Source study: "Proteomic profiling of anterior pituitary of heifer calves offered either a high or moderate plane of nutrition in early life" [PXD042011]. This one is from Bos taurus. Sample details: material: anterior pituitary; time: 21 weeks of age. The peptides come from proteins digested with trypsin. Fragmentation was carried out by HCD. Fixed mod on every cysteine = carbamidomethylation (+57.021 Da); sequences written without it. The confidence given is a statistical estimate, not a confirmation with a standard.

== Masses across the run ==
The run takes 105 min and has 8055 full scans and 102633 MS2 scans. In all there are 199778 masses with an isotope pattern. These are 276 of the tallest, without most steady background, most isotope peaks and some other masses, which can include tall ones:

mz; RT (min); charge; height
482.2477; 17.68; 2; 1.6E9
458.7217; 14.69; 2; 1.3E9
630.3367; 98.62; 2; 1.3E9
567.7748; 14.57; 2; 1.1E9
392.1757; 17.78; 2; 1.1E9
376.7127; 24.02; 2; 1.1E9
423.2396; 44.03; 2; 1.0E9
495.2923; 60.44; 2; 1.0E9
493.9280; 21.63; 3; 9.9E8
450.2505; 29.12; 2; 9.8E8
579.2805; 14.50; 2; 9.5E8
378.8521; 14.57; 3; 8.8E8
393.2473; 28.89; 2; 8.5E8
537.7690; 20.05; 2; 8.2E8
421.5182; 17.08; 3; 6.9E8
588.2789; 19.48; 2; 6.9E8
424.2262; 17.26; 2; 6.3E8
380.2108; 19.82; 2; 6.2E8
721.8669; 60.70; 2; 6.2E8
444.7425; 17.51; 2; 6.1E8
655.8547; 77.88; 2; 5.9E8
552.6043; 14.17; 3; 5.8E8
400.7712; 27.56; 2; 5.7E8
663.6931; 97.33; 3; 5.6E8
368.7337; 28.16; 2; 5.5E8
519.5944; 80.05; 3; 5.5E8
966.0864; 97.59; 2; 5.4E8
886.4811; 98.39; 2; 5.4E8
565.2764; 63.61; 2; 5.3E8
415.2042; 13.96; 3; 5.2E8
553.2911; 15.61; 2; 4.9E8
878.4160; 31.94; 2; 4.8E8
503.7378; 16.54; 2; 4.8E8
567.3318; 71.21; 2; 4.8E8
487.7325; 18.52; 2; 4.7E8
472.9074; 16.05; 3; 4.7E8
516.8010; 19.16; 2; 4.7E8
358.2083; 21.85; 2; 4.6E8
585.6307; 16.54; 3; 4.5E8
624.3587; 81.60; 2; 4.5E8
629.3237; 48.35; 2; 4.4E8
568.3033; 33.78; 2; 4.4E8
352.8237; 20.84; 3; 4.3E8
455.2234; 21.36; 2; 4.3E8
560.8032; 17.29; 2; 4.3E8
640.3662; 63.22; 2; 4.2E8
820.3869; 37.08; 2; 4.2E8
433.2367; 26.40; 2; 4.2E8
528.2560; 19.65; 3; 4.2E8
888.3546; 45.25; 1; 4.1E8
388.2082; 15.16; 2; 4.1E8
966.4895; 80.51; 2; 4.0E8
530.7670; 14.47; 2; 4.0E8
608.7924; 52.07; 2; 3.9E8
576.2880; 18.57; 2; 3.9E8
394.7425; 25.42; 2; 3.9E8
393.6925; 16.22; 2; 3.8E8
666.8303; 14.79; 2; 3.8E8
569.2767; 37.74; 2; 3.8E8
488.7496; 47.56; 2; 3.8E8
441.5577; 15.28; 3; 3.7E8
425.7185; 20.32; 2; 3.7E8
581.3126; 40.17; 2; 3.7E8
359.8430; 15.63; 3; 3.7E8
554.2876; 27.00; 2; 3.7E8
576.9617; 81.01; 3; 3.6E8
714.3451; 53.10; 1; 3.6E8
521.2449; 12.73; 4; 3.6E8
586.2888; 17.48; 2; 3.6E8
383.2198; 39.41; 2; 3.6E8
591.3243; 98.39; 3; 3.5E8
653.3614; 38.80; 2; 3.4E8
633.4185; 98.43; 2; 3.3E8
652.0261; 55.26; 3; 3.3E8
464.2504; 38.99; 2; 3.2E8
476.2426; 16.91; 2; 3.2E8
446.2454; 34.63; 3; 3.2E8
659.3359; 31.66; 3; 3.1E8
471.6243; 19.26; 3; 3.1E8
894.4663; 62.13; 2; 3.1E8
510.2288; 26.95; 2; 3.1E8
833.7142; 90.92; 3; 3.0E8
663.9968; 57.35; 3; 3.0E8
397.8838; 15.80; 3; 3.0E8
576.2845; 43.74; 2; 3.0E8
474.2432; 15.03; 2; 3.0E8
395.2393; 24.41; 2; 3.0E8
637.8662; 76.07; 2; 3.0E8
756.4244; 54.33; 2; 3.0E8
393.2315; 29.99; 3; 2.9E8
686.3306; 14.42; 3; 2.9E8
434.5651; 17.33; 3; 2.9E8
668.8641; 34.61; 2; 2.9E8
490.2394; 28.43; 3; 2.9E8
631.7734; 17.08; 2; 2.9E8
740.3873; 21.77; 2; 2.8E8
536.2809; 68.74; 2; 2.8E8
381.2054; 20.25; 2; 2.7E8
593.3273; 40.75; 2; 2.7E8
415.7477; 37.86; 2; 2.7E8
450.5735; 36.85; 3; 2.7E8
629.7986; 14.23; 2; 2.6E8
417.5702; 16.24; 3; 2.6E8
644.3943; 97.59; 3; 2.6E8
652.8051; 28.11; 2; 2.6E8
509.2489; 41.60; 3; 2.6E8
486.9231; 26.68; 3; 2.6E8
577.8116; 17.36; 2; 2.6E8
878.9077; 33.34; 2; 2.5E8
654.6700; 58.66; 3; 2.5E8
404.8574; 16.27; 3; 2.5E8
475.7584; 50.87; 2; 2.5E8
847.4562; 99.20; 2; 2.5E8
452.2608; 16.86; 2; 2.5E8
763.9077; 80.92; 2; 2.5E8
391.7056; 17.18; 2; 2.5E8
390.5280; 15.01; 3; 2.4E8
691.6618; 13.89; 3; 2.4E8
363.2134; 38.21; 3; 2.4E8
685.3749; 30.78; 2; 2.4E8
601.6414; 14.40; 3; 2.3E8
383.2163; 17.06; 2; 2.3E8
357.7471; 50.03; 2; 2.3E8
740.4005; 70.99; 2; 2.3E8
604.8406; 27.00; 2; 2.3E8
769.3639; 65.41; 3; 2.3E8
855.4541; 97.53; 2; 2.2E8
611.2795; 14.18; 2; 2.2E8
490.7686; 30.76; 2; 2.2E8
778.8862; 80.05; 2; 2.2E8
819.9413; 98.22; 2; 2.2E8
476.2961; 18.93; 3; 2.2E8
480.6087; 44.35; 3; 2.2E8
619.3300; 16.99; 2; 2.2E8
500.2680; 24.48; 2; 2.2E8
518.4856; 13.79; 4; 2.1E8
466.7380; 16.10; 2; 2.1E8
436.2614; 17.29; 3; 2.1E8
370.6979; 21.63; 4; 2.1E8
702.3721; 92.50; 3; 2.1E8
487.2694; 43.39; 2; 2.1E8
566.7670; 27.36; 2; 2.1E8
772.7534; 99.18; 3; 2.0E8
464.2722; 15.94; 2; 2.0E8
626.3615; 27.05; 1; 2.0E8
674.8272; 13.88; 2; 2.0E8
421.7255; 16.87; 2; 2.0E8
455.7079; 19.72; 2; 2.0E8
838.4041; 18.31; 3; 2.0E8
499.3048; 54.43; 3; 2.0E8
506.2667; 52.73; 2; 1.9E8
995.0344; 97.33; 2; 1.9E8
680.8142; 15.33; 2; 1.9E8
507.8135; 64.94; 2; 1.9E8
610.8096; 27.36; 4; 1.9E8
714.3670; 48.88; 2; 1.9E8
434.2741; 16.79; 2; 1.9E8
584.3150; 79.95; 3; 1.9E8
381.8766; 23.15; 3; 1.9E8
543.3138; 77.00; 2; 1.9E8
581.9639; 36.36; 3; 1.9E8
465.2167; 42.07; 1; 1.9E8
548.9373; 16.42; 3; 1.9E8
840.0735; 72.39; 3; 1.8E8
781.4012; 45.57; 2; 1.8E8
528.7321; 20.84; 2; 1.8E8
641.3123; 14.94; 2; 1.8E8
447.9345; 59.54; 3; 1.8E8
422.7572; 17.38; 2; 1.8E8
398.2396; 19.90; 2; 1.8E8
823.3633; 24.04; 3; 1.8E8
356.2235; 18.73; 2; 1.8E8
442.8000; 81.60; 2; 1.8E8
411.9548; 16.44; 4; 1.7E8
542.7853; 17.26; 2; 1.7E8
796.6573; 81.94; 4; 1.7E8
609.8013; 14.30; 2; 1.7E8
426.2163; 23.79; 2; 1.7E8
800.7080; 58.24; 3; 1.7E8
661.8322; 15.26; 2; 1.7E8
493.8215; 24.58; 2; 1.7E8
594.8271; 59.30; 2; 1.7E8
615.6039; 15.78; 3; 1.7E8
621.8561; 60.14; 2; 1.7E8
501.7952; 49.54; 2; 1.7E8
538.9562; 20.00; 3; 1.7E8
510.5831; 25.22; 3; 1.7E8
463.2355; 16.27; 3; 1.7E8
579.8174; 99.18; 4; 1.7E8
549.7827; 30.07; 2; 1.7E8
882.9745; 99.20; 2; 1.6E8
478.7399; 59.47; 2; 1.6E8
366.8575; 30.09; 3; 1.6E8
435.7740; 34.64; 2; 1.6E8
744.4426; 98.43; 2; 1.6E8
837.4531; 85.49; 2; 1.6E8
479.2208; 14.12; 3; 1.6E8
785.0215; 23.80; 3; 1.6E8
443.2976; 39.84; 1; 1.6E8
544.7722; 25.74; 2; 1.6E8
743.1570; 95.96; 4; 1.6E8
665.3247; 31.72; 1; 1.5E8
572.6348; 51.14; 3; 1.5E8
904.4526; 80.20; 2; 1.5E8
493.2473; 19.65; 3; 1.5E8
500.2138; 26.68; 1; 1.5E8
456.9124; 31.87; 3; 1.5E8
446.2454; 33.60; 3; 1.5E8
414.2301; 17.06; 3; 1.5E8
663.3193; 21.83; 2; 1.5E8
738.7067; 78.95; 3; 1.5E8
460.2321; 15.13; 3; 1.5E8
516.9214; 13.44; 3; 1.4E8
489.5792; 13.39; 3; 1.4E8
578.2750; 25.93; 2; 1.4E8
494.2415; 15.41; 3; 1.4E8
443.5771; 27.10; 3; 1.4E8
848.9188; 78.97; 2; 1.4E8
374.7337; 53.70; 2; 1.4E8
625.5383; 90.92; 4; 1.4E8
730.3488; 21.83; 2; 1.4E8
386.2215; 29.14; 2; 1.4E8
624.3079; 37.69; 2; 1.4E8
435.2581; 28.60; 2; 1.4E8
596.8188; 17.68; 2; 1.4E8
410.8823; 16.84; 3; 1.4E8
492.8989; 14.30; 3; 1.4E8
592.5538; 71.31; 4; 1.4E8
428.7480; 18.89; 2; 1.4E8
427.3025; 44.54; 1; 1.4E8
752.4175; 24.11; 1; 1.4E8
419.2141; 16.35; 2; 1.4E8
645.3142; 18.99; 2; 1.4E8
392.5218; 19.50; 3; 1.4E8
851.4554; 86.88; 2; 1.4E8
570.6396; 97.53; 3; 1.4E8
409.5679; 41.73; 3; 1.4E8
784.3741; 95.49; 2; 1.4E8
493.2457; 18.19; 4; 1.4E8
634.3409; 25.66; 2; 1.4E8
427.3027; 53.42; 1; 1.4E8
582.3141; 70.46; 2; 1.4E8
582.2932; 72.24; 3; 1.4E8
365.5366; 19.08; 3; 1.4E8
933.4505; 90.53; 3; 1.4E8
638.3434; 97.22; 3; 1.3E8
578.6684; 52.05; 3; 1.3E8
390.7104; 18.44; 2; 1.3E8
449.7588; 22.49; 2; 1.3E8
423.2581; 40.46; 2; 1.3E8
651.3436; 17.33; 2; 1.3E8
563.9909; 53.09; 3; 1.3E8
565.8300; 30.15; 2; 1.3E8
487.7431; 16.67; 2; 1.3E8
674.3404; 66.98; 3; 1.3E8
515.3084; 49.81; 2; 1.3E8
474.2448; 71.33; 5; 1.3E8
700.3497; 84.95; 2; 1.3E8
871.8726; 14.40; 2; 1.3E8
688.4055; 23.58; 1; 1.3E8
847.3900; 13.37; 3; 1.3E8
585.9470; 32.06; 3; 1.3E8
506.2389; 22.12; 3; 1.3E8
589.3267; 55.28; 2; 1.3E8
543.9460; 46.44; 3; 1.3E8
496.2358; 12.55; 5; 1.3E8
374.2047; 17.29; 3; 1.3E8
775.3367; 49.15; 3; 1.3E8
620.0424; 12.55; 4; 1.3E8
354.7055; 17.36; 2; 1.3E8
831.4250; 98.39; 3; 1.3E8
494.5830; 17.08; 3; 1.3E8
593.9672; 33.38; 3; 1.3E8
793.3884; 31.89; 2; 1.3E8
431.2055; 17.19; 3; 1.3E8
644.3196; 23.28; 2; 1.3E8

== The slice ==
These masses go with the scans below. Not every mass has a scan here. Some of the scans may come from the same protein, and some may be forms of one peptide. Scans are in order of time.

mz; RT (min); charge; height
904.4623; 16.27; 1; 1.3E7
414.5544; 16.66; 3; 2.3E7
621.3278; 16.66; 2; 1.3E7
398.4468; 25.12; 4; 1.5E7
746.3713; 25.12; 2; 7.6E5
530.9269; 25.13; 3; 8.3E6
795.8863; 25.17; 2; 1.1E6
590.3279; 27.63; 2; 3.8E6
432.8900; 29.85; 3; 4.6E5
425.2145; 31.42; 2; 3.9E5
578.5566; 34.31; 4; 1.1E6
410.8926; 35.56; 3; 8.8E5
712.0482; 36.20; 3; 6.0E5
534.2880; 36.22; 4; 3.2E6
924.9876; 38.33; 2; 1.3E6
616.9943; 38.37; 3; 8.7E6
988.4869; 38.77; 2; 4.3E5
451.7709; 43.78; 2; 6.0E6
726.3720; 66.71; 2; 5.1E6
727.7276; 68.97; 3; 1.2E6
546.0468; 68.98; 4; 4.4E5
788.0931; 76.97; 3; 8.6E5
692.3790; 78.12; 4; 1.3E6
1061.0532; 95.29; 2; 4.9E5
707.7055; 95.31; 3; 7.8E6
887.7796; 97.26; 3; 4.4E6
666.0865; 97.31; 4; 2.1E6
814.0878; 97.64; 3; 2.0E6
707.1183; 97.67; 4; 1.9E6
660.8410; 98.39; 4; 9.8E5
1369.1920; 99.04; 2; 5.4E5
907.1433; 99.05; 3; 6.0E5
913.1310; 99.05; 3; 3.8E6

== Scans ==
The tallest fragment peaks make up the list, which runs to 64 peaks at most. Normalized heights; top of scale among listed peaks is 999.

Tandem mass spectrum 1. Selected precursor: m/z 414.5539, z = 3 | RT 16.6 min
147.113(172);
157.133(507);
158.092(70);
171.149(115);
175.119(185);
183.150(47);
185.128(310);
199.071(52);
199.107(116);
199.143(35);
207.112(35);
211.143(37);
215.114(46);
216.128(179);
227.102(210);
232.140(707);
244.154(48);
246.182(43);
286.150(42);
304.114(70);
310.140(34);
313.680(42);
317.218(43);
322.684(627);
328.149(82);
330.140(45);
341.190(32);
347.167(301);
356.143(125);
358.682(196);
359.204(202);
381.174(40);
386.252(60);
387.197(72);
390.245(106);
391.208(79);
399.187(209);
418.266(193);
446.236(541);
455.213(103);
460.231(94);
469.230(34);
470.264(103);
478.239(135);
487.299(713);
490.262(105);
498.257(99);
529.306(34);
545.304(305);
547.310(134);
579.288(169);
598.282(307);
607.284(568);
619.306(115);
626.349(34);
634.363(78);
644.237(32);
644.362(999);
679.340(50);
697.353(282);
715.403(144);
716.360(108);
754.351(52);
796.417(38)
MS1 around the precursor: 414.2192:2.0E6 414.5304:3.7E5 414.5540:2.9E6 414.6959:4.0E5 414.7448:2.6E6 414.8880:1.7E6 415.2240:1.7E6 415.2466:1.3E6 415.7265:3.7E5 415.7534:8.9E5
Peak annotations: 158.092: y1-NH3+, 171.149: VV-CO internal, 175.119: y1+, 199.107: PE-CO internal, 199.143: VV internal, 215.114: y2-NH3+, 227.102: PE internal, 232.140: y2+, 330.140: y3-NH3+, 347.167: y3+, 356.143: PEE internal, 446.236: y4+, 455.213: PEEV internal, 545.304: y5+, 598.282: b6+, 679.340: b7-H2O+, 697.353: b7+, 796.417: b8+
First choice: GGKPEEVVVDGR
Estimated probability: 99%
Close rivals: none
Source protein: Collagen alpha-1(XIV) chain (COL14A1, E1BA17)

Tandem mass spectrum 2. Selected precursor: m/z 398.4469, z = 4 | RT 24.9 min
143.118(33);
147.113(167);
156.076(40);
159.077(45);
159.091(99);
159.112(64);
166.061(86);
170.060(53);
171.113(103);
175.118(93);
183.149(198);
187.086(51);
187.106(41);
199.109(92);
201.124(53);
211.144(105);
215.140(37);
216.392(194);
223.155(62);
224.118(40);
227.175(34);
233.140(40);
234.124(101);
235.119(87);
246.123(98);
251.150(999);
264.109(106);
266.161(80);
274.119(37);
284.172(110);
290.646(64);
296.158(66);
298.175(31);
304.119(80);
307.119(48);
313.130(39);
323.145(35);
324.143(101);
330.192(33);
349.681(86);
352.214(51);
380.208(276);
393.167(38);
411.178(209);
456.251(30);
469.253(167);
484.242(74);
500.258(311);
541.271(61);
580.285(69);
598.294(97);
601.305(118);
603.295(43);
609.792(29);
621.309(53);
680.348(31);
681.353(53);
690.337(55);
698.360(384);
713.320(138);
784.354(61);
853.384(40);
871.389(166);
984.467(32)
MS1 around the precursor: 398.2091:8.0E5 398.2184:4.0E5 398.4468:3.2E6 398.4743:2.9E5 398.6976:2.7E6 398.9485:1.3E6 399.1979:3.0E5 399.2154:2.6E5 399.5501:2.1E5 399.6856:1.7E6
Peak annotations: 147.113: y1+, 159.091: W immonium, 159.112: a2+, 187.106: b2+, 266.161: y2-H2O+, 284.172: y2+, 290.646: y5-H2O++, 298.175: PLS internal, 323.145: GQH internal, 393.167: SWH-H2O internal, 411.178: SWH internal, 469.253: y4+, 484.242: PLSAD internal, 541.271: y10++, 580.285: y5-H2O+, 598.294: y5+, 609.792: y11++, 713.320: y6+, 784.354: y7+, 853.384: y8-H2O+, 871.389: y8+, 984.467: y9+
First choice: VSWHPLSADEGQHK
Estimated probability: 99%
Close rivals: none
Source protein: Collagen alpha-1(XIV) chain (COL14A1, E1BA17)

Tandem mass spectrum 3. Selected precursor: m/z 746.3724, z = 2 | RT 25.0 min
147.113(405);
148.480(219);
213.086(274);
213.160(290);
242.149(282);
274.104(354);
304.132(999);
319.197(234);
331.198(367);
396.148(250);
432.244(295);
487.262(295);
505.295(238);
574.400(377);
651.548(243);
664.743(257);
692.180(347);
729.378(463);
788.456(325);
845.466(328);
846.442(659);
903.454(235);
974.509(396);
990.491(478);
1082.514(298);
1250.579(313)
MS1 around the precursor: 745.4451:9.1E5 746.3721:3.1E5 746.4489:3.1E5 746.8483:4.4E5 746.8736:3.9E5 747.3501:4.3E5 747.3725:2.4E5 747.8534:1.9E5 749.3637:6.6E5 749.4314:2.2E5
Peak annotations: 147.113: y1+, 242.149: b2+, 319.197: y3+, 505.295: y5+, 788.456: y8+, 845.466: y9+, 974.509: y10+, 1250.579: y12+
First choice: LQEM[+15.9949]EGPSVSVTAK
Estimated probability: 99%
Close rivals: none
Source protein: Collagen alpha-1(XIV) chain (COL14A1, E1BA17)

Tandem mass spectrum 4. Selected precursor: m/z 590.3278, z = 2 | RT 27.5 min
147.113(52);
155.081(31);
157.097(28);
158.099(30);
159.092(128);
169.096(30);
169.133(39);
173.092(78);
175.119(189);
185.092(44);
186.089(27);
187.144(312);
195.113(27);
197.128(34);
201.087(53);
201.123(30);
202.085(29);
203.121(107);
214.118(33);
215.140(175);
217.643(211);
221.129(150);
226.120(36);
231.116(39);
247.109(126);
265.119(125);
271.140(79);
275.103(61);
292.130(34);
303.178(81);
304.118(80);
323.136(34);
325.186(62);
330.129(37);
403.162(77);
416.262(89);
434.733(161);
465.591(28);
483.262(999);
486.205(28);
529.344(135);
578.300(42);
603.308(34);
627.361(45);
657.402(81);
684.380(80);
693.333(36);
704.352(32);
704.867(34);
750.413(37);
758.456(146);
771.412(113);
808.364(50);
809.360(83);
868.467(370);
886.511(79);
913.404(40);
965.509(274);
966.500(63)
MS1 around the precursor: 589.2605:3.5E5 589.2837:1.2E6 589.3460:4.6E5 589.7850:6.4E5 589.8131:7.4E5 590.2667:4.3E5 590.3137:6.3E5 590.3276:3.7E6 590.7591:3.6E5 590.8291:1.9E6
Peak annotations: 155.081: GP internal, 157.097: PS-CO internal, 175.119: y1+, 185.092: PS internal, 187.144: a2+, 195.113: PP internal, 197.128: b2-H2O+, 215.140: b2+, 226.120: PQ internal, 434.733: y8++, 483.262: y9++, 627.361: y5+, 684.380: y6+, 771.412: y7+, 868.467: y8+, 965.509: y9+
First choice: TLPPSGPQNLR
Estimated probability: 99%
Close rivals: none
Source protein: Collagen alpha-1(XIV) chain (COL14A1, E1BA17)

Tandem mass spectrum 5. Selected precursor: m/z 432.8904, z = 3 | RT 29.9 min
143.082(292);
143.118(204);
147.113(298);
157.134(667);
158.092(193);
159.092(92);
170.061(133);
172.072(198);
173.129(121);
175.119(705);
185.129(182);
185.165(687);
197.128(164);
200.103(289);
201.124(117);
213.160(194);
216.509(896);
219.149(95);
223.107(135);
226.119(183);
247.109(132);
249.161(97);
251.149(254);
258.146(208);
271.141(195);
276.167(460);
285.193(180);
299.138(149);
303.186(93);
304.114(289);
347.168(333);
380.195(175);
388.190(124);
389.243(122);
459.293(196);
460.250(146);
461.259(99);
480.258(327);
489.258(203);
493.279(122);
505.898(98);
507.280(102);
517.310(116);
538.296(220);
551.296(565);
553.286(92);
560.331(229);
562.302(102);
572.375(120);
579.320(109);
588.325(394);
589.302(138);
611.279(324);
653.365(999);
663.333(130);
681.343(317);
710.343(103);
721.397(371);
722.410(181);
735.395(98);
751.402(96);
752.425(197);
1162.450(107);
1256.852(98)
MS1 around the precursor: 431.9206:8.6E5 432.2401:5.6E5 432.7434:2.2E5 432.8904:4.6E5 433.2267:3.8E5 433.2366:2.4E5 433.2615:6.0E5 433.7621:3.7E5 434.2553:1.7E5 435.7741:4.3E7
Peak annotations: 158.092: y1-NH3+, 175.119: y1+, 251.149: b2+, 347.168: y3+, 380.195: b3+, 460.250: y4+, 493.279: b4+, 562.302: b5-H2O+, 589.302: y5+
First choice: HLEISQEIGDR
Estimated probability: 90%
Close rivals: none
Source protein: G-protein-signaling modulator 1 (GPSM1, A0A3Q1MKT3)

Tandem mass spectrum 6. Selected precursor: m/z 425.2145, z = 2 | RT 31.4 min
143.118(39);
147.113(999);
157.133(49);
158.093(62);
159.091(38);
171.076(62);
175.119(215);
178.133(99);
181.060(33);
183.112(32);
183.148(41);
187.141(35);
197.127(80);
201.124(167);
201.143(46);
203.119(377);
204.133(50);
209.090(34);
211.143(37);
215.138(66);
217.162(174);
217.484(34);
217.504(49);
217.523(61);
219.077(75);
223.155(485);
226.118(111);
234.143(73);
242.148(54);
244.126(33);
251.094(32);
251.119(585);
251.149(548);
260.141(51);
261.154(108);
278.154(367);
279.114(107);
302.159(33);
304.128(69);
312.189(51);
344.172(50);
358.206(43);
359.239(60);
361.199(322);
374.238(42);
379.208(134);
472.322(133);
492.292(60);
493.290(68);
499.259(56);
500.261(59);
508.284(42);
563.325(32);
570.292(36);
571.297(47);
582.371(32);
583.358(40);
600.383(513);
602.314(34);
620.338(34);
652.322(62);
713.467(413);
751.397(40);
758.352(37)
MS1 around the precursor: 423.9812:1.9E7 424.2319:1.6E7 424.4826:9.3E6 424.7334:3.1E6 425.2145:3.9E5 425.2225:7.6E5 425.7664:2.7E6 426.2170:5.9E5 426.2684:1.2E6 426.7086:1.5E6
Peak annotations: -
First choice: unidentified

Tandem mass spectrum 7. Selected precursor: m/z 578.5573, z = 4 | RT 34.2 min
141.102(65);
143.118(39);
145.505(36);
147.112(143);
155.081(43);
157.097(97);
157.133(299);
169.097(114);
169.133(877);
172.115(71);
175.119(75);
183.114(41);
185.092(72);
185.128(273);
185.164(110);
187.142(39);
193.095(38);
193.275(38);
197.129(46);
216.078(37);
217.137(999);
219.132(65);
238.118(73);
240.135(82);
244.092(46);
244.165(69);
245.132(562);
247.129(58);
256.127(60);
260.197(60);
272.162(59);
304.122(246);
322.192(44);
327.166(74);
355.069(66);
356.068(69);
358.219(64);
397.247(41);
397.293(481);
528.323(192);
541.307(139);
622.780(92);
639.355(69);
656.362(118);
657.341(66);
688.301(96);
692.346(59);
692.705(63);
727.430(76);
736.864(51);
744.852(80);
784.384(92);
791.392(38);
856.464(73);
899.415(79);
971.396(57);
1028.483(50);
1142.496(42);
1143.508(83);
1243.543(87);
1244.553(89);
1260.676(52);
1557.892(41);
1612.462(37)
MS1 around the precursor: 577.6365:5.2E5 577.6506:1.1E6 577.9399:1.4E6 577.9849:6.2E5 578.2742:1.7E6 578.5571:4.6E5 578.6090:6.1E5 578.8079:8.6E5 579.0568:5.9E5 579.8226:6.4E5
Peak annotations: 147.112: y1+, 157.133: a2+, 185.128: b2+, 244.165: y2+, 272.162: b3+, 528.323: y5+, 639.355: y6-NH3+, 727.430: y7+, 736.864: y14++, 784.384: b16-NH3++, 856.464: y8+, 1260.676: y12+
First choice: LASPAAAEKPDLAGYEAQGARPK
Estimated probability: 90%
Close rivals: none
Source protein: G-protein-signaling modulator 1 (GPSM1, A0A3Q1MKT3)

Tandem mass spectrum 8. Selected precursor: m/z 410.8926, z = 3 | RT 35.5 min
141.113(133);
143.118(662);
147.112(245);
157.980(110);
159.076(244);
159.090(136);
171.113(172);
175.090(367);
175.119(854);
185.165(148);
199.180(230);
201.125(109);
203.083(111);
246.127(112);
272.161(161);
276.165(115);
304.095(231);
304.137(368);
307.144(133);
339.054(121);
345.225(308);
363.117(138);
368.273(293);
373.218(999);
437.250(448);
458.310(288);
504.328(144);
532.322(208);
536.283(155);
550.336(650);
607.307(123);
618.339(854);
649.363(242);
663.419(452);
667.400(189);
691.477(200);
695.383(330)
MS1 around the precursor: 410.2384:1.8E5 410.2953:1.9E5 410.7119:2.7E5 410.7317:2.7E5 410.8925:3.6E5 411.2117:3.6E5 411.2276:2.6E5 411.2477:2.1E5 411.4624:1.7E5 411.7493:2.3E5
Peak annotations: 175.119: y1+, 276.165: y2+, 373.218: y3+, 504.328: a4+, 532.322: b4+, 536.283: y4+, 695.383: b5+
First choice: YRIVYYPTR
Estimated probability: 99%
Close rivals: none
Source protein: Collagen alpha-1(XIV) chain (COL14A1, E1BA17)

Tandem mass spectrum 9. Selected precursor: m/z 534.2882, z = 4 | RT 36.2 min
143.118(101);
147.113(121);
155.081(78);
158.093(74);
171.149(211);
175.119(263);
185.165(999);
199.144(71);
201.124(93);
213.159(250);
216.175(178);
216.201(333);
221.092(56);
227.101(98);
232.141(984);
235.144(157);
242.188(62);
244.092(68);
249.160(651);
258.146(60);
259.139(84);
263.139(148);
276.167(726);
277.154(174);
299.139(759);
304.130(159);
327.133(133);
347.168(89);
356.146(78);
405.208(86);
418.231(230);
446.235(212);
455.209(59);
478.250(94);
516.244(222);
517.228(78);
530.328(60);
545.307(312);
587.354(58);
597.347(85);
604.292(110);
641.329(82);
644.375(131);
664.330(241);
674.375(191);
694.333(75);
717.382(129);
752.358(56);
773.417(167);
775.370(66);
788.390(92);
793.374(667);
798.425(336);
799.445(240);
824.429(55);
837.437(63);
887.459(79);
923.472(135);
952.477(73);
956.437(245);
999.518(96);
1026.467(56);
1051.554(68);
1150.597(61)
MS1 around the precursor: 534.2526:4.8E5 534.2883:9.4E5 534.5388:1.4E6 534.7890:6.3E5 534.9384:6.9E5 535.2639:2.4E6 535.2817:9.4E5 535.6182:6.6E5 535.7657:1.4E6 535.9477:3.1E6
Compared with scan 1, this peptide measures about 892.48 Da heavier. Recurring here: that scan's y1+, y2+, y3+, y4+ and y5+.
Peak annotations: 158.093: y1-NH3+, 175.119: y1+, 185.165: a2+, 213.159: b2+, 232.141: y2+, 347.168: y3+, 356.146: PEE internal, 446.235: y4+, 545.307: y5+, 597.347: PTRGGK internal, 641.329: y17+++, 644.375: y6+, 773.417: y7+, 798.425: y15++, 952.477: y17-H2O++, 999.518: y9+
First choice: IVYYPTRGGKPEEVVVDGR
Estimated probability: 99%
Close rivals: none
Source protein: Collagen alpha-1(XIV) chain (COL14A1, E1BA17)
Probable second peptide in the scan: LYEWTTEK (2+), giving 147.113: y1+, 277.154: b2+, 478.250: y4+, 664.330: y5+, 793.374: y6+, 956.437: y7+

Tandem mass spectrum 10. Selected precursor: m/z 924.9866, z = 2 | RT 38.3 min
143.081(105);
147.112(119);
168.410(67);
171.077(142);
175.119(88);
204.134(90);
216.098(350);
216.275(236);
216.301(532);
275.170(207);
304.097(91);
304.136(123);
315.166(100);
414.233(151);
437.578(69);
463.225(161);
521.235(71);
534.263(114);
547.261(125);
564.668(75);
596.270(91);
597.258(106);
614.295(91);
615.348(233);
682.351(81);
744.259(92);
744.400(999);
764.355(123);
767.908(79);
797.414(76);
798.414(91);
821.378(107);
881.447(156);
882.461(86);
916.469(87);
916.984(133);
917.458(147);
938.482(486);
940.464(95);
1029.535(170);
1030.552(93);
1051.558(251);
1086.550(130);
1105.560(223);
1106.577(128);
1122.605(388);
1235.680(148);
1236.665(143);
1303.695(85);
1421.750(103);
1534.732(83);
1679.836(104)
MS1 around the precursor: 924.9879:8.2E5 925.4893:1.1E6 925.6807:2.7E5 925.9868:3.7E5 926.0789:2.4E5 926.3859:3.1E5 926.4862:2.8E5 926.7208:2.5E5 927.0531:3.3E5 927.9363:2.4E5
Peak annotations: 175.119: y1+, 216.098: b2+, 315.166: b3+, 463.225: y5+, 534.263: y6+, 596.270: b7-H2O+, 597.258: b7-NH3+, 614.295: b7+, 744.400: y8+, 767.908: y17++, 798.414: b9+, 881.447: y9+, 916.469: parent-NH3++, 938.482: y10+, 1051.558: y11+, 1105.560: b12+, 1122.605: y12+, 1235.680: y13+
First choice: TNVNGGAIALGHPLAGSGSR
Estimated probability: 99%
Close rivals: none
Source protein: 3-ketoacyl-CoA thiolase, mitochondrial (ACAA2, Q3T0R7)

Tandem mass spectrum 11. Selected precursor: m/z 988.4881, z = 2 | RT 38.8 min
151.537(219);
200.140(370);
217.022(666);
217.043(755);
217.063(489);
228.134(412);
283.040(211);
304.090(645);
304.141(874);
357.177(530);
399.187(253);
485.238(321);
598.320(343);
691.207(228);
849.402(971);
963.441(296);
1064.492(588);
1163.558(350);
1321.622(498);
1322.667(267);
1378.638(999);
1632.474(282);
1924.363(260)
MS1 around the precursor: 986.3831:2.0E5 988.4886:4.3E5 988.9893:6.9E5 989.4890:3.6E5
Peak annotations: 200.140: a2+, 228.134: b2+, 357.177: b3+, 485.238: b4+, 598.320: b5+, 849.402: y9+, 963.441: y10+, 1064.492: y11+, 1163.558: y12+, 1321.622: y14+, 1378.638: y15+
First choice: NLEQLGGTVTNPGSSGTTSR
Estimated probability: 90%
Close rivals: none
Source protein: Syntaxin-binding protein 1 (STXBP2, F1MHC2)

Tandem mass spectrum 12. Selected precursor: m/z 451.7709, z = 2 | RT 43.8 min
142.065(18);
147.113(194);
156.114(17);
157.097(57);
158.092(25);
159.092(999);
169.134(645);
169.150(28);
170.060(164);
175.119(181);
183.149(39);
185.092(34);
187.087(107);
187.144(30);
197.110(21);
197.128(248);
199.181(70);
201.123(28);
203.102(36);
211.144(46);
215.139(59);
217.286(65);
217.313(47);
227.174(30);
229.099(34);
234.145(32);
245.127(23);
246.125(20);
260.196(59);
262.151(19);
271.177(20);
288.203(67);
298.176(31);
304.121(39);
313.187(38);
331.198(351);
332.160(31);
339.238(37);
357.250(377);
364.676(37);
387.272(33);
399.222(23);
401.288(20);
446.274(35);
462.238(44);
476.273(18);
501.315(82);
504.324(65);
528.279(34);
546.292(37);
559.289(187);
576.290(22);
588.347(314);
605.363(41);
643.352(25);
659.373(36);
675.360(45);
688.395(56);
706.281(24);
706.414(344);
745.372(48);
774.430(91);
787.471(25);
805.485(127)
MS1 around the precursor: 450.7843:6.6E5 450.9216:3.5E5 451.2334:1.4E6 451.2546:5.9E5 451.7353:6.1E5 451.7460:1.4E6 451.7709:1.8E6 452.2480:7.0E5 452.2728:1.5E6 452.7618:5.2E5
Peak annotations: 147.113: y1+, 169.134: a2+, 183.149: PL-CO internal, 185.092: TT-H2O internal, 197.128: b2+, 201.123: VT internal, 203.102: TT internal, 211.144: PL internal, 245.127: FP internal, 260.196: y2+, 298.176: b3+, 339.238: y3-H2O+, 357.250: y3+, 399.222: b4+, 504.324: y4+, 528.279: b5-H2O+, 546.292: b5+, 588.347: y5-NH3+, 605.363: y5+, 643.352: b6+, 688.395: y6-H2O+, 706.414: y6+, 787.471: y7-H2O+, 805.485: y7+
First choice: PVTTFPLK
Estimated probability: 99%
Close rivals: none
Source protein: Collagen alpha-1(XIV) chain (COL14A1, E1BA17)

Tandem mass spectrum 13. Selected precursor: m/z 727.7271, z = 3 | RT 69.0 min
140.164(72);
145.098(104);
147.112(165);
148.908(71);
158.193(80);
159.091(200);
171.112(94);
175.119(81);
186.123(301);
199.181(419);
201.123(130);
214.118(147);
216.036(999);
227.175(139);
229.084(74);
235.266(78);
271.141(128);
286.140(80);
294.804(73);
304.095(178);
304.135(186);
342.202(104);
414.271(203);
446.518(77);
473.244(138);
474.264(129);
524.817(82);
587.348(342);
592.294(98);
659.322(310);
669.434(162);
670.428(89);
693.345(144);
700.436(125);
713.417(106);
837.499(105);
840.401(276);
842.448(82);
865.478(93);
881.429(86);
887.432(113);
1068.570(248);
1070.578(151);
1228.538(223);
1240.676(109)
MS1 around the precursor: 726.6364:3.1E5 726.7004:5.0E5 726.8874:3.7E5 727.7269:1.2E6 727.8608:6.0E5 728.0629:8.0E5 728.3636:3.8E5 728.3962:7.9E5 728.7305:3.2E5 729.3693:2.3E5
Peak annotations: 145.098: a2+, 159.091: W immonium, 175.119: y1+, 342.202: y6-NH3++, 473.244: b5+, 474.264: y4+, 587.348: y5+, 659.322: b6+, 700.436: y6+, 837.499: y7+, 887.432: b8+, 1068.570: y10+
First choice: ATDGKWEVLIGSSHILTPTR
Estimated probability: 90%
Close rivals: none
Source protein: Syntaxin-binding protein 1 (STXBP2, F1MHC2)

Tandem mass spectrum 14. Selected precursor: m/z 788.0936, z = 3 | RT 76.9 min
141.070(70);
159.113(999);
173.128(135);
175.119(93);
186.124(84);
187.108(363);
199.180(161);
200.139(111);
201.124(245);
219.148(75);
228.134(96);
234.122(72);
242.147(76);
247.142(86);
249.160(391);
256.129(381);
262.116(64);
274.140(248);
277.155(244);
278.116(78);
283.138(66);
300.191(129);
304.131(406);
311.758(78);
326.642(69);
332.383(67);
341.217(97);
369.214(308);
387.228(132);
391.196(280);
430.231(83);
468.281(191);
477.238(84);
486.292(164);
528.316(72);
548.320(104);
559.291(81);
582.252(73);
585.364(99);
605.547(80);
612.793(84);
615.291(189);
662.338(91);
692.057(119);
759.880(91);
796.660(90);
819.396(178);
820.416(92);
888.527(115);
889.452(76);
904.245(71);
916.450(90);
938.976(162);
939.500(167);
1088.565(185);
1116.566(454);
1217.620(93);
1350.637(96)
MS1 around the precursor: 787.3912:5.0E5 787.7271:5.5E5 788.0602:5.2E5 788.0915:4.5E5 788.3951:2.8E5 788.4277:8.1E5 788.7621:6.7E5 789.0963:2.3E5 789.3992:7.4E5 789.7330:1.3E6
Peak annotations: 159.113: a2+, 173.128: SL-CO internal, 186.124: GK internal, 187.108: b2+, 201.124: SL internal, 219.148: VF-CO internal, 247.142: VF internal, 256.129: b3-H2O+, 274.140: b3+, 277.155: y2-NH3+, 300.191: VSL internal, 369.214: b4-H2O+, 387.228: b4+, 468.281: b5-H2O+, 486.292: b5+, 585.364: b6+, 819.396: y7+, 889.452: y16++, 938.976: y17++, 1088.565: y20++, 1116.566: y10+
First choice: SVSLVVFLTDGKPTVGETHTFK
Estimated probability: 90%
Close rivals: none
Source protein: Inter-alpha-trypsin inhibitor heavy chain H5 (ITIH5, A2VE29)

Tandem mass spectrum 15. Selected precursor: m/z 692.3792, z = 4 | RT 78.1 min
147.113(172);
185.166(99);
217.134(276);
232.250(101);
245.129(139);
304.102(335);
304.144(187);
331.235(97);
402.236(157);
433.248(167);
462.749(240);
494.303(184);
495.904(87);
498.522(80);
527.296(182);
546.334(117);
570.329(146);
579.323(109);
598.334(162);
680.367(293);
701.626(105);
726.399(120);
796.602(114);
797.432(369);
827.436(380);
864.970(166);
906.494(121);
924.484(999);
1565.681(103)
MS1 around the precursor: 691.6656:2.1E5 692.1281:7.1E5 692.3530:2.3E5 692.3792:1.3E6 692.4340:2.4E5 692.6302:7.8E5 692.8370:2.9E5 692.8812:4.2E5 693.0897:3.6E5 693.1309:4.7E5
Peak annotations: 147.113: y1+, 217.134: PF-CO internal, 245.129: PF internal, 462.749: y8++, 527.296: b4+, 579.323: y5+, 598.334: b5+, 680.367: y6+, 726.399: b6+, 797.432: b7+, 827.436: y7+, 864.970: b15++, 924.484: y8+
First choice: LRQEAQALAVNHHFLIPFTSMTLK isolated at M+1
Estimated probability: 90%
Close rivals: none
Source protein: Inter-alpha-trypsin inhibitor heavy chain H5 (ITIH5, A2VE29)

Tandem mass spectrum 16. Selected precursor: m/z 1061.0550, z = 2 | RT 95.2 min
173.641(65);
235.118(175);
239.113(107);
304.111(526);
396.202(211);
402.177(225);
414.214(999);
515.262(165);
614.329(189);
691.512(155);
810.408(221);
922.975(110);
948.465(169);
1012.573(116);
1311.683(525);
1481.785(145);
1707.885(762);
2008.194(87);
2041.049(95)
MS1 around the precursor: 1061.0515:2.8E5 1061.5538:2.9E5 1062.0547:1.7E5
Peak annotations: 235.118: HP internal, 396.202: b3-H2O+, 414.214: b3+, 810.408: b7+, 922.975: y16++, 1012.573: y8+, 1311.683: y11+, 1481.785: y13+, 1707.885: y15+
First choice: YLHPEGLPSDYTISILFR
Estimated probability: 90%
Close rivals: none
Source protein: Collagen alpha-1(XIV) chain (COL14A1, E1BA17)

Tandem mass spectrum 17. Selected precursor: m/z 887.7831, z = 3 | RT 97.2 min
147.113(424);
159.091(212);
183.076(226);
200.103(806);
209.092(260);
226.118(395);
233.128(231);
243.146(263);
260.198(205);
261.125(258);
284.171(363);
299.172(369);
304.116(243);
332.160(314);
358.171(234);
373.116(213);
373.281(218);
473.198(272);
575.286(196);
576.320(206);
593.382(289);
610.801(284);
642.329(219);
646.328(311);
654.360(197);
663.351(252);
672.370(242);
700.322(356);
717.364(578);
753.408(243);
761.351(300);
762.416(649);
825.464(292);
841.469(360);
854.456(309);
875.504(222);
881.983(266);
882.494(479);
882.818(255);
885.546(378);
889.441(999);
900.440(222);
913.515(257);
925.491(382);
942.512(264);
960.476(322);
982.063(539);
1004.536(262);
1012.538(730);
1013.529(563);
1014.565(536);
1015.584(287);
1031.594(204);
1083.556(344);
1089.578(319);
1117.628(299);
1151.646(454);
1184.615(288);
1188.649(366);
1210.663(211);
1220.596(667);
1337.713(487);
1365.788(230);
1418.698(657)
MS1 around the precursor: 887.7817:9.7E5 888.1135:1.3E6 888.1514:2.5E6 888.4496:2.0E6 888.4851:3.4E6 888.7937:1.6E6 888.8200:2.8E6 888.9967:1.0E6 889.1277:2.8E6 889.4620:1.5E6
Peak annotations: 147.113: y1+, 284.171: y2+, 593.382: y5+, 753.408: y6+, 841.469: b7+, 854.456: y7+, 925.491: y8+, 942.512: b8+, 1012.538: y9+, 1083.556: y10+, 1089.578: b9+, 1184.615: y11+, 1188.649: b10+
First choice: KIEDELITFVCETASATCPLVHK
Estimated probability: 99%
Close rivals: none
Source protein: Collagen alpha-1(XIV) chain (COL14A1, E1BA17)

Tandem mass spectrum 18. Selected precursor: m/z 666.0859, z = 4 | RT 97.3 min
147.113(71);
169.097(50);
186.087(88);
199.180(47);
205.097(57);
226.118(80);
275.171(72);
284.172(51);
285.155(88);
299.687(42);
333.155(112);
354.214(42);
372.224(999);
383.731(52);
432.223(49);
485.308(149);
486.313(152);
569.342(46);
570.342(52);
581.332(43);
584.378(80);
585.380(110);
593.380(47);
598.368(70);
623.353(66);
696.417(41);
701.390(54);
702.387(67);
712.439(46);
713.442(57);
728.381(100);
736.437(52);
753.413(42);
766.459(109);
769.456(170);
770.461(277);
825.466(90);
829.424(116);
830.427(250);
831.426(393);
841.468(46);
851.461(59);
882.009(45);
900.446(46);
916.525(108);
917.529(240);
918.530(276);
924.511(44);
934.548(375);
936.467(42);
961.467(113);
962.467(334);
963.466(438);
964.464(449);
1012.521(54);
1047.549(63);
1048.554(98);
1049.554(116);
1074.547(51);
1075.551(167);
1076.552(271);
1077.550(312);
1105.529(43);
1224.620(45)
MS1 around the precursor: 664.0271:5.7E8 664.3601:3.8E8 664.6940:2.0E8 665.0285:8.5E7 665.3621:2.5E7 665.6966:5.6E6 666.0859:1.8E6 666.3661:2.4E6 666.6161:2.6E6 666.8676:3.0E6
Same neutral mass as scan 17, at another charge and at about the same time. Shared peaks include scan 17's b7+, y1+, y2+, y5+, y6+ and y9+.
Peak annotations: 147.113: y1+, 284.172: y2+, 593.380: y5+, 728.381: b6+, 753.413: y6+, 841.468: b7+, 924.511: b8-H2O+, 1012.521: y9+
First choice: KIEDELITFVCETASATCPLVHK
Estimated probability: 90%
Close rivals: none
Source protein: Collagen alpha-1(XIV) chain (COL14A1, E1BA17)

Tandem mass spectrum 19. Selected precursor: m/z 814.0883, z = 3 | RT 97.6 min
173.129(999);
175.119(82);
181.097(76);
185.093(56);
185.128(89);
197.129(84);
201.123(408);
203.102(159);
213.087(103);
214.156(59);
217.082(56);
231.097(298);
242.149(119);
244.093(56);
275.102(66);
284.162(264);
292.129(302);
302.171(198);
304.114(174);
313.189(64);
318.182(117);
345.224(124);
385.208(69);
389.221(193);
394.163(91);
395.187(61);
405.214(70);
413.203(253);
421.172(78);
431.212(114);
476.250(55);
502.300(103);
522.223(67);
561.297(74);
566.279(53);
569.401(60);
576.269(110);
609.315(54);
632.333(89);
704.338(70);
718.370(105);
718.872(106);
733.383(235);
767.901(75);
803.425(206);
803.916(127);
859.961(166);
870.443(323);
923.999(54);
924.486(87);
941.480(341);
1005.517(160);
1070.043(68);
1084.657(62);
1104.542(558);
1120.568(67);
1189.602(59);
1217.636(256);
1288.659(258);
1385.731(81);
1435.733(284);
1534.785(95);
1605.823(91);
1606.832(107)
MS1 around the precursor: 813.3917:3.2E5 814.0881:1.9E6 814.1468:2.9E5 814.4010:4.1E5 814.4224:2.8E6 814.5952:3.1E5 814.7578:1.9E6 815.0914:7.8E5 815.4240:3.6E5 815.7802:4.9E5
Peak annotations: 173.129: a2+, 175.119: y1+, 185.128: IA internal, 201.123: b2+, 203.102: TE-CO internal, 213.087: TE-H2O internal, 214.156: QI-CO internal, 217.082: SE internal, 231.097: TE internal, 242.149: QI internal, 284.162: b3-H2O+, 292.129: YQ internal, 302.171: b3+, 313.189: QIA internal, 318.182: AVF internal, 345.224: y3+, 389.221: AVFA internal, 394.163: TEY internal, 405.214: YQI internal, 413.203: b4-H2O+, 421.172: EYQ internal, 431.212: b4+, 476.250: YQIA internal, 561.297: y5+, 576.269: b5-H2O+, 609.315: y11++, 632.333: y6+, 718.370: y13++, 718.872: y13++ 13C, 733.383: y7+, 767.901: y14++, 803.425: y15++, 859.961: y16++, 870.443: y8+, 923.999: y17++, 941.480: y9+, 1005.517: b9+, 1070.043: y19++, 1104.542: y10+, 1120.568: y20++, 1217.636: y11+, 1288.659: y12+, 1435.733: y13+, 1534.785: y14+, 1605.823: y15+, 1606.832: y15+ 13C
First choice: SLTEYQIAVFAIYAHTASEGLR
Estimated probability: 99%
Close rivals: none
Source protein: Collagen alpha-1(XIV) chain (COL14A1, E1BA17)

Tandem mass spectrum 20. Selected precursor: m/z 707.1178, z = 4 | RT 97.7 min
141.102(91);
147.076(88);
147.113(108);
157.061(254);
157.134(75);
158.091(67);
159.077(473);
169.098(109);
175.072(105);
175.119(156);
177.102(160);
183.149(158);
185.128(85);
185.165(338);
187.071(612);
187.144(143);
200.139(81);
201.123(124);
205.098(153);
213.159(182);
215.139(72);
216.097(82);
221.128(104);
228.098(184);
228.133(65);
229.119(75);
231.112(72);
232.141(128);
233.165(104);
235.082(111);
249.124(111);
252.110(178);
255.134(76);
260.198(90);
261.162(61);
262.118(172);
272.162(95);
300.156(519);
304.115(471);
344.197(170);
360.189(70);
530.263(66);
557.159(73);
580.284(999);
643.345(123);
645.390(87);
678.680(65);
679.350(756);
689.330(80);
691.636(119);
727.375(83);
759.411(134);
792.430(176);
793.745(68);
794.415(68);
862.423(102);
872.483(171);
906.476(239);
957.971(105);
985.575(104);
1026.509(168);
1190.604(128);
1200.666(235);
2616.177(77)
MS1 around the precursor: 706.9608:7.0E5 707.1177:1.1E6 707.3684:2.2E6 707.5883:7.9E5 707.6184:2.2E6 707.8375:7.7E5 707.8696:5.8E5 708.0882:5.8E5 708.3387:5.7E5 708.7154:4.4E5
Peak annotations: 157.134: AL-CO internal, 158.091: y1-NH3+, 159.077: a2+, 175.119: y1+, 177.102: GF-CO internal, 185.128: AL internal, 185.165: IV-CO internal, 187.071: b2+, 187.144: TI-CO internal, 200.139: NI-CO internal, 201.123: DL-CO internal, 205.098: GF internal, 213.159: IV internal, 215.139: TI internal, 221.128: FT-CO internal, 228.133: NI internal, 229.119: DL internal, 231.112: FT-H2O internal, 249.124: FT internal, 262.118: FN internal, 272.162: a3+, 300.156: b3+, 530.263: b5-H2O+, 580.284: y5+, 643.345: b6-H2O+, 678.680: b17+++, 679.350: y6+, 792.430: y7+, 793.745: y20+++, 906.476: y8+, 957.971: y16++, 1026.509: b9+, 1190.604: y10+
First choice: DALFTILHDLRPQDHFNIVGFSNR
Estimated probability: 90%
Close rivals: none
Source protein: Inter-alpha-trypsin inhibitor heavy chain H5 (ITIH5, A2VE29)

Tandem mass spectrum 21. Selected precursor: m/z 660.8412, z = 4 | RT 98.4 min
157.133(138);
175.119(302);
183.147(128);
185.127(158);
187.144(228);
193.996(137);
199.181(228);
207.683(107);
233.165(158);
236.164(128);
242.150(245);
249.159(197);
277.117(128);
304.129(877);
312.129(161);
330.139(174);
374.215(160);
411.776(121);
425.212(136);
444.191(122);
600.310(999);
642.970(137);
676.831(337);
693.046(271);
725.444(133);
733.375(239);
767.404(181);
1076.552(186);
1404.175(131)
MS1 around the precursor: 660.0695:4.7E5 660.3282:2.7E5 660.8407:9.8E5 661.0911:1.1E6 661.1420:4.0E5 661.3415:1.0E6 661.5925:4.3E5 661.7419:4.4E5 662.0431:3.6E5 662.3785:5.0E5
Peak annotations: 157.133: LA-CO internal, 175.119: y1+, 185.127: LA internal, 242.150: GLA internal, 277.117: FE internal, 312.129: b4-H2O+, 330.139: b4+, 374.215: y4+, 425.212: b5-H2O+, 600.310: y6+, 676.831: y12++, 733.375: y13++, 767.404: b9-H2O+, 1076.552: y10+
First choice: GGNTLTGLALNYIFENSFKPEAGAR
Estimated probability: 90%
Close rivals: none
Source protein: Collagen alpha-1(XIV) chain (COL14A1, E1BA17)

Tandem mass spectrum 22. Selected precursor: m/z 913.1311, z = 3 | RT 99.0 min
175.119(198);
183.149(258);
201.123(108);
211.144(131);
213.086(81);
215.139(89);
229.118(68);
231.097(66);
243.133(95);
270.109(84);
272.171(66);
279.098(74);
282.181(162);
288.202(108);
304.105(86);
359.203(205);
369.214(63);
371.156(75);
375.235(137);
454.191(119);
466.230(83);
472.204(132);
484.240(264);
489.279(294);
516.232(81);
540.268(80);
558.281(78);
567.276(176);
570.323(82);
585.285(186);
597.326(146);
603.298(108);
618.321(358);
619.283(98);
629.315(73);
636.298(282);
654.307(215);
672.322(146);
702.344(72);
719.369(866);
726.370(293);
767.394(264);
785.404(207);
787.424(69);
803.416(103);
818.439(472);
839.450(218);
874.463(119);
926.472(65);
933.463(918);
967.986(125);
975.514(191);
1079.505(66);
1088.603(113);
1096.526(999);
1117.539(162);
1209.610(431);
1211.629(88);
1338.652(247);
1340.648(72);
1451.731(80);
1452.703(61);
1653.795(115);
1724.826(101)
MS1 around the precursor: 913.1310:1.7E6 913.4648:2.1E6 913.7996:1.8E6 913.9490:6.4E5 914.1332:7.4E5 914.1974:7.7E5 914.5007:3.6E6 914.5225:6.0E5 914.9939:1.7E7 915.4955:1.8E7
Peak annotations: 175.119: y1+, 183.149: LP-CO internal, 201.123: LS internal, 211.144: LP internal, 213.086: TE-H2O internal, 215.139: TL internal, 229.118: DL internal, 231.097: TE internal, 243.133: LE internal, 270.109: b3-H2O+, 279.098: YD internal, 282.181: PIA internal, 288.202: y2+, 369.214: PIAS internal, 371.156: b4-H2O+, 375.235: y3+, 472.204: b5-H2O+, 484.240: PIASD internal, 489.279: y4+, 585.285: b6-H2O+, 597.326: PIASDL internal, 603.298: b6+, 618.321: y5+, 672.322: b7-H2O+, 702.344: y6-NH3+, 719.369: y6+, 726.370: y12++, 785.404: b8-H2O+, 803.416: b8+, 818.439: y7+, 933.463: y8+, 967.986: y17++, 1079.505: y9-NH3+, 1096.526: y9+, 1209.610: y10+, 1338.652: y11+, 1451.731: y12+, 1653.795: y14+, 1724.826: y15+
First choice: GTETTLSLPIASDLELYDVTENSLR
Estimated probability: 99%
Close rivals: none
Source protein: Collagen alpha-1(XIV) chain (COL14A1, E1BA17)

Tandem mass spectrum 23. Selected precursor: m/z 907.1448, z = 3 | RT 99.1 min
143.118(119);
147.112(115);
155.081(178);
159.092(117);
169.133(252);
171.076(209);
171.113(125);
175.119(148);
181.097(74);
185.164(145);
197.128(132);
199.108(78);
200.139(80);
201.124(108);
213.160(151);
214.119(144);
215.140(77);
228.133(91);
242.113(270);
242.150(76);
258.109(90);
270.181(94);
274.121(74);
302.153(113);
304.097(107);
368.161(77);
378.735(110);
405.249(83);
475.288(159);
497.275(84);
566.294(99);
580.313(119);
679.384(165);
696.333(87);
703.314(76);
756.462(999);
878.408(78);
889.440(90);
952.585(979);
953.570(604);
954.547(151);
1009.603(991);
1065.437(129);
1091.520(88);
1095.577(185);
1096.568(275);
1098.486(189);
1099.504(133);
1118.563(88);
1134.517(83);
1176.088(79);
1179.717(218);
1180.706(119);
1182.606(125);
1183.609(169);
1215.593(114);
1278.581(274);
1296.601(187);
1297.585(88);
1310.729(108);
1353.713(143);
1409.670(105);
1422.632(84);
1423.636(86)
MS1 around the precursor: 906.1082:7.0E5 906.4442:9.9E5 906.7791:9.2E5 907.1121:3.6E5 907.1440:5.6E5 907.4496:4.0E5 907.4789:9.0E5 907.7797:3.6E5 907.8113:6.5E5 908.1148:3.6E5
Peak annotations: 143.118: GI-CO internal, 147.112: y1+, 155.081: GP internal, 169.133: PV-CO internal, 171.113: GI internal, 181.097: PT-H2O internal, 185.164: a2+, 197.128: PV internal, 199.108: PT internal, 201.124: IS internal, 213.160: b2+, 215.140: TI internal, 228.133: GIG internal, 242.150: GAL internal, 270.181: b3+, 302.153: IMG internal, 368.161: GYF internal, 378.735: y8++, 475.288: y5+, 497.275: PAISGA internal, 580.313: b5+, 679.384: b6+, 756.462: y8+, 952.585: y10+, 1009.603: y11+, 1098.486: b10+, 1179.717: y13+, 1278.581: b12-H2O+, 1296.601: b12+, 1409.670: b13+
First choice: IVGYFVSGCDPTIMGIGPVPAISGALK
Estimated probability: 99%
Close rivals: none
Source protein: 3-ketoacyl-CoA thiolase, mitochondrial (ACAA2, Q3T0R7)

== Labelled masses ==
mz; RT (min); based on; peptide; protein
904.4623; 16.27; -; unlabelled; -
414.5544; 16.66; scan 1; GGKPEEVVVDGR; COL14A1
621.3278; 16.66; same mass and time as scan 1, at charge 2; GGKPEEVVVDGR; COL14A1
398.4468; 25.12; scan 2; VSWHPLSADEGQHK; COL14A1
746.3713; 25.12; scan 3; LQEM[+15.9949]EGPSVSVTAK; COL14A1
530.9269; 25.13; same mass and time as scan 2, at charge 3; VSWHPLSADEGQHK; COL14A1
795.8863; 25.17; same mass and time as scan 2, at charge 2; VSWHPLSADEGQHK; COL14A1
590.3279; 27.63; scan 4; TLPPSGPQNLR; COL14A1
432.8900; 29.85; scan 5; HLEISQEIGDR; GPSM1
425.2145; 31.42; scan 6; unlabelled; -
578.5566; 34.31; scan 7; LASPAAAEKPDLAGYEAQGARPK; GPSM1
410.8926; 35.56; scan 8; YRIVYYPTR; COL14A1
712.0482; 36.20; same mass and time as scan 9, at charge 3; IVYYPTRGGKPEEVVVDGR; COL14A1
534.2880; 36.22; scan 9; IVYYPTRGGKPEEVVVDGR; COL14A1
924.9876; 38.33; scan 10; TNVNGGAIALGHPLAGSGSR; ACAA2
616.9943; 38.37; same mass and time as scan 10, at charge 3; TNVNGGAIALGHPLAGSGSR; ACAA2
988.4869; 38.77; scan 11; NLEQLGGTVTNPGSSGTTSR; STXBP2
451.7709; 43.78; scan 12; PVTTFPLK; COL14A1
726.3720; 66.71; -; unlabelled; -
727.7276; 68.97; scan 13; ATDGKWEVLIGSSHILTPTR; STXBP2
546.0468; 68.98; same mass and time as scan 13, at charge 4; ATDGKWEVLIGSSHILTPTR; STXBP2
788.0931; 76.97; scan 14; SVSLVVFLTDGKPTVGETHTFK; ITIH5
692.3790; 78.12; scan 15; LRQEAQALAVNHHFLIPFTSMTLK isolated at M+1; ITIH5
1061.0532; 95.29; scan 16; YLHPEGLPSDYTISILFR; COL14A1
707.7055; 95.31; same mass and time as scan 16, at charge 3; YLHPEGLPSDYTISILFR; COL14A1
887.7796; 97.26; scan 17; KIEDELITFVCETASATCPLVHK; COL14A1
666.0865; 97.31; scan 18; KIEDELITFVCETASATCPLVHK; COL14A1
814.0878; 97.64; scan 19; SLTEYQIAVFAIYAHTASEGLR; COL14A1
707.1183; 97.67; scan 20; DALFTILHDLRPQDHFNIVGFSNR; ITIH5
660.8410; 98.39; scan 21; GGNTLTGLALNYIFENSFKPEAGAR; COL14A1
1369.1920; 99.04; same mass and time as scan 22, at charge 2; GTETTLSLPIASDLELYDVTENSLR; COL14A1
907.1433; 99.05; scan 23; IVGYFVSGCDPTIMGIGPVPAISGALK; ACAA2
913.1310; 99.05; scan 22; GTETTLSLPIASDLELYDVTENSLR; COL14A1

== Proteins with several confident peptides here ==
- Scans 1, 2, 3, 4, 8, 9, 12, 16, 17, 18, 19, 21 and 22: 12 peptides of Collagen alpha-1(XIV) chain (COL14A1, E1BA17). These scans cover residues 240-264, 391-411, 422-468, 592-599, 650-663, 835-845, 1000-1013, 1209-1231 and 1285-1302 of its 1789 residues.
- Scans 5 and 7: 2 peptides of G-protein-signaling modulator 1 (GPSM1, A0A3Q1MKT3). These scans cover residues 384-394 and 414-436 of its 705 residues.
- Scans 10 and 23: 2 peptides of 3-ketoacyl-CoA thiolase, mitochondrial (ACAA2, Q3T0R7). These scans cover residues 279-305 and 341-360 of its 397 residues.
- Scans 11 and 13: 2 peptides of Syntaxin-binding protein 1 (STXBP2, F1MHC2). These scans cover residues 440-459 and 559-578 of its 596 residues.
- Scans 14, 15 and 20: 3 peptides of Inter-alpha-trypsin inhibitor heavy chain H5 (ITIH5, A2VE29). These scans cover residues 316-339, 397-418 and 601-624 of its 940 residues.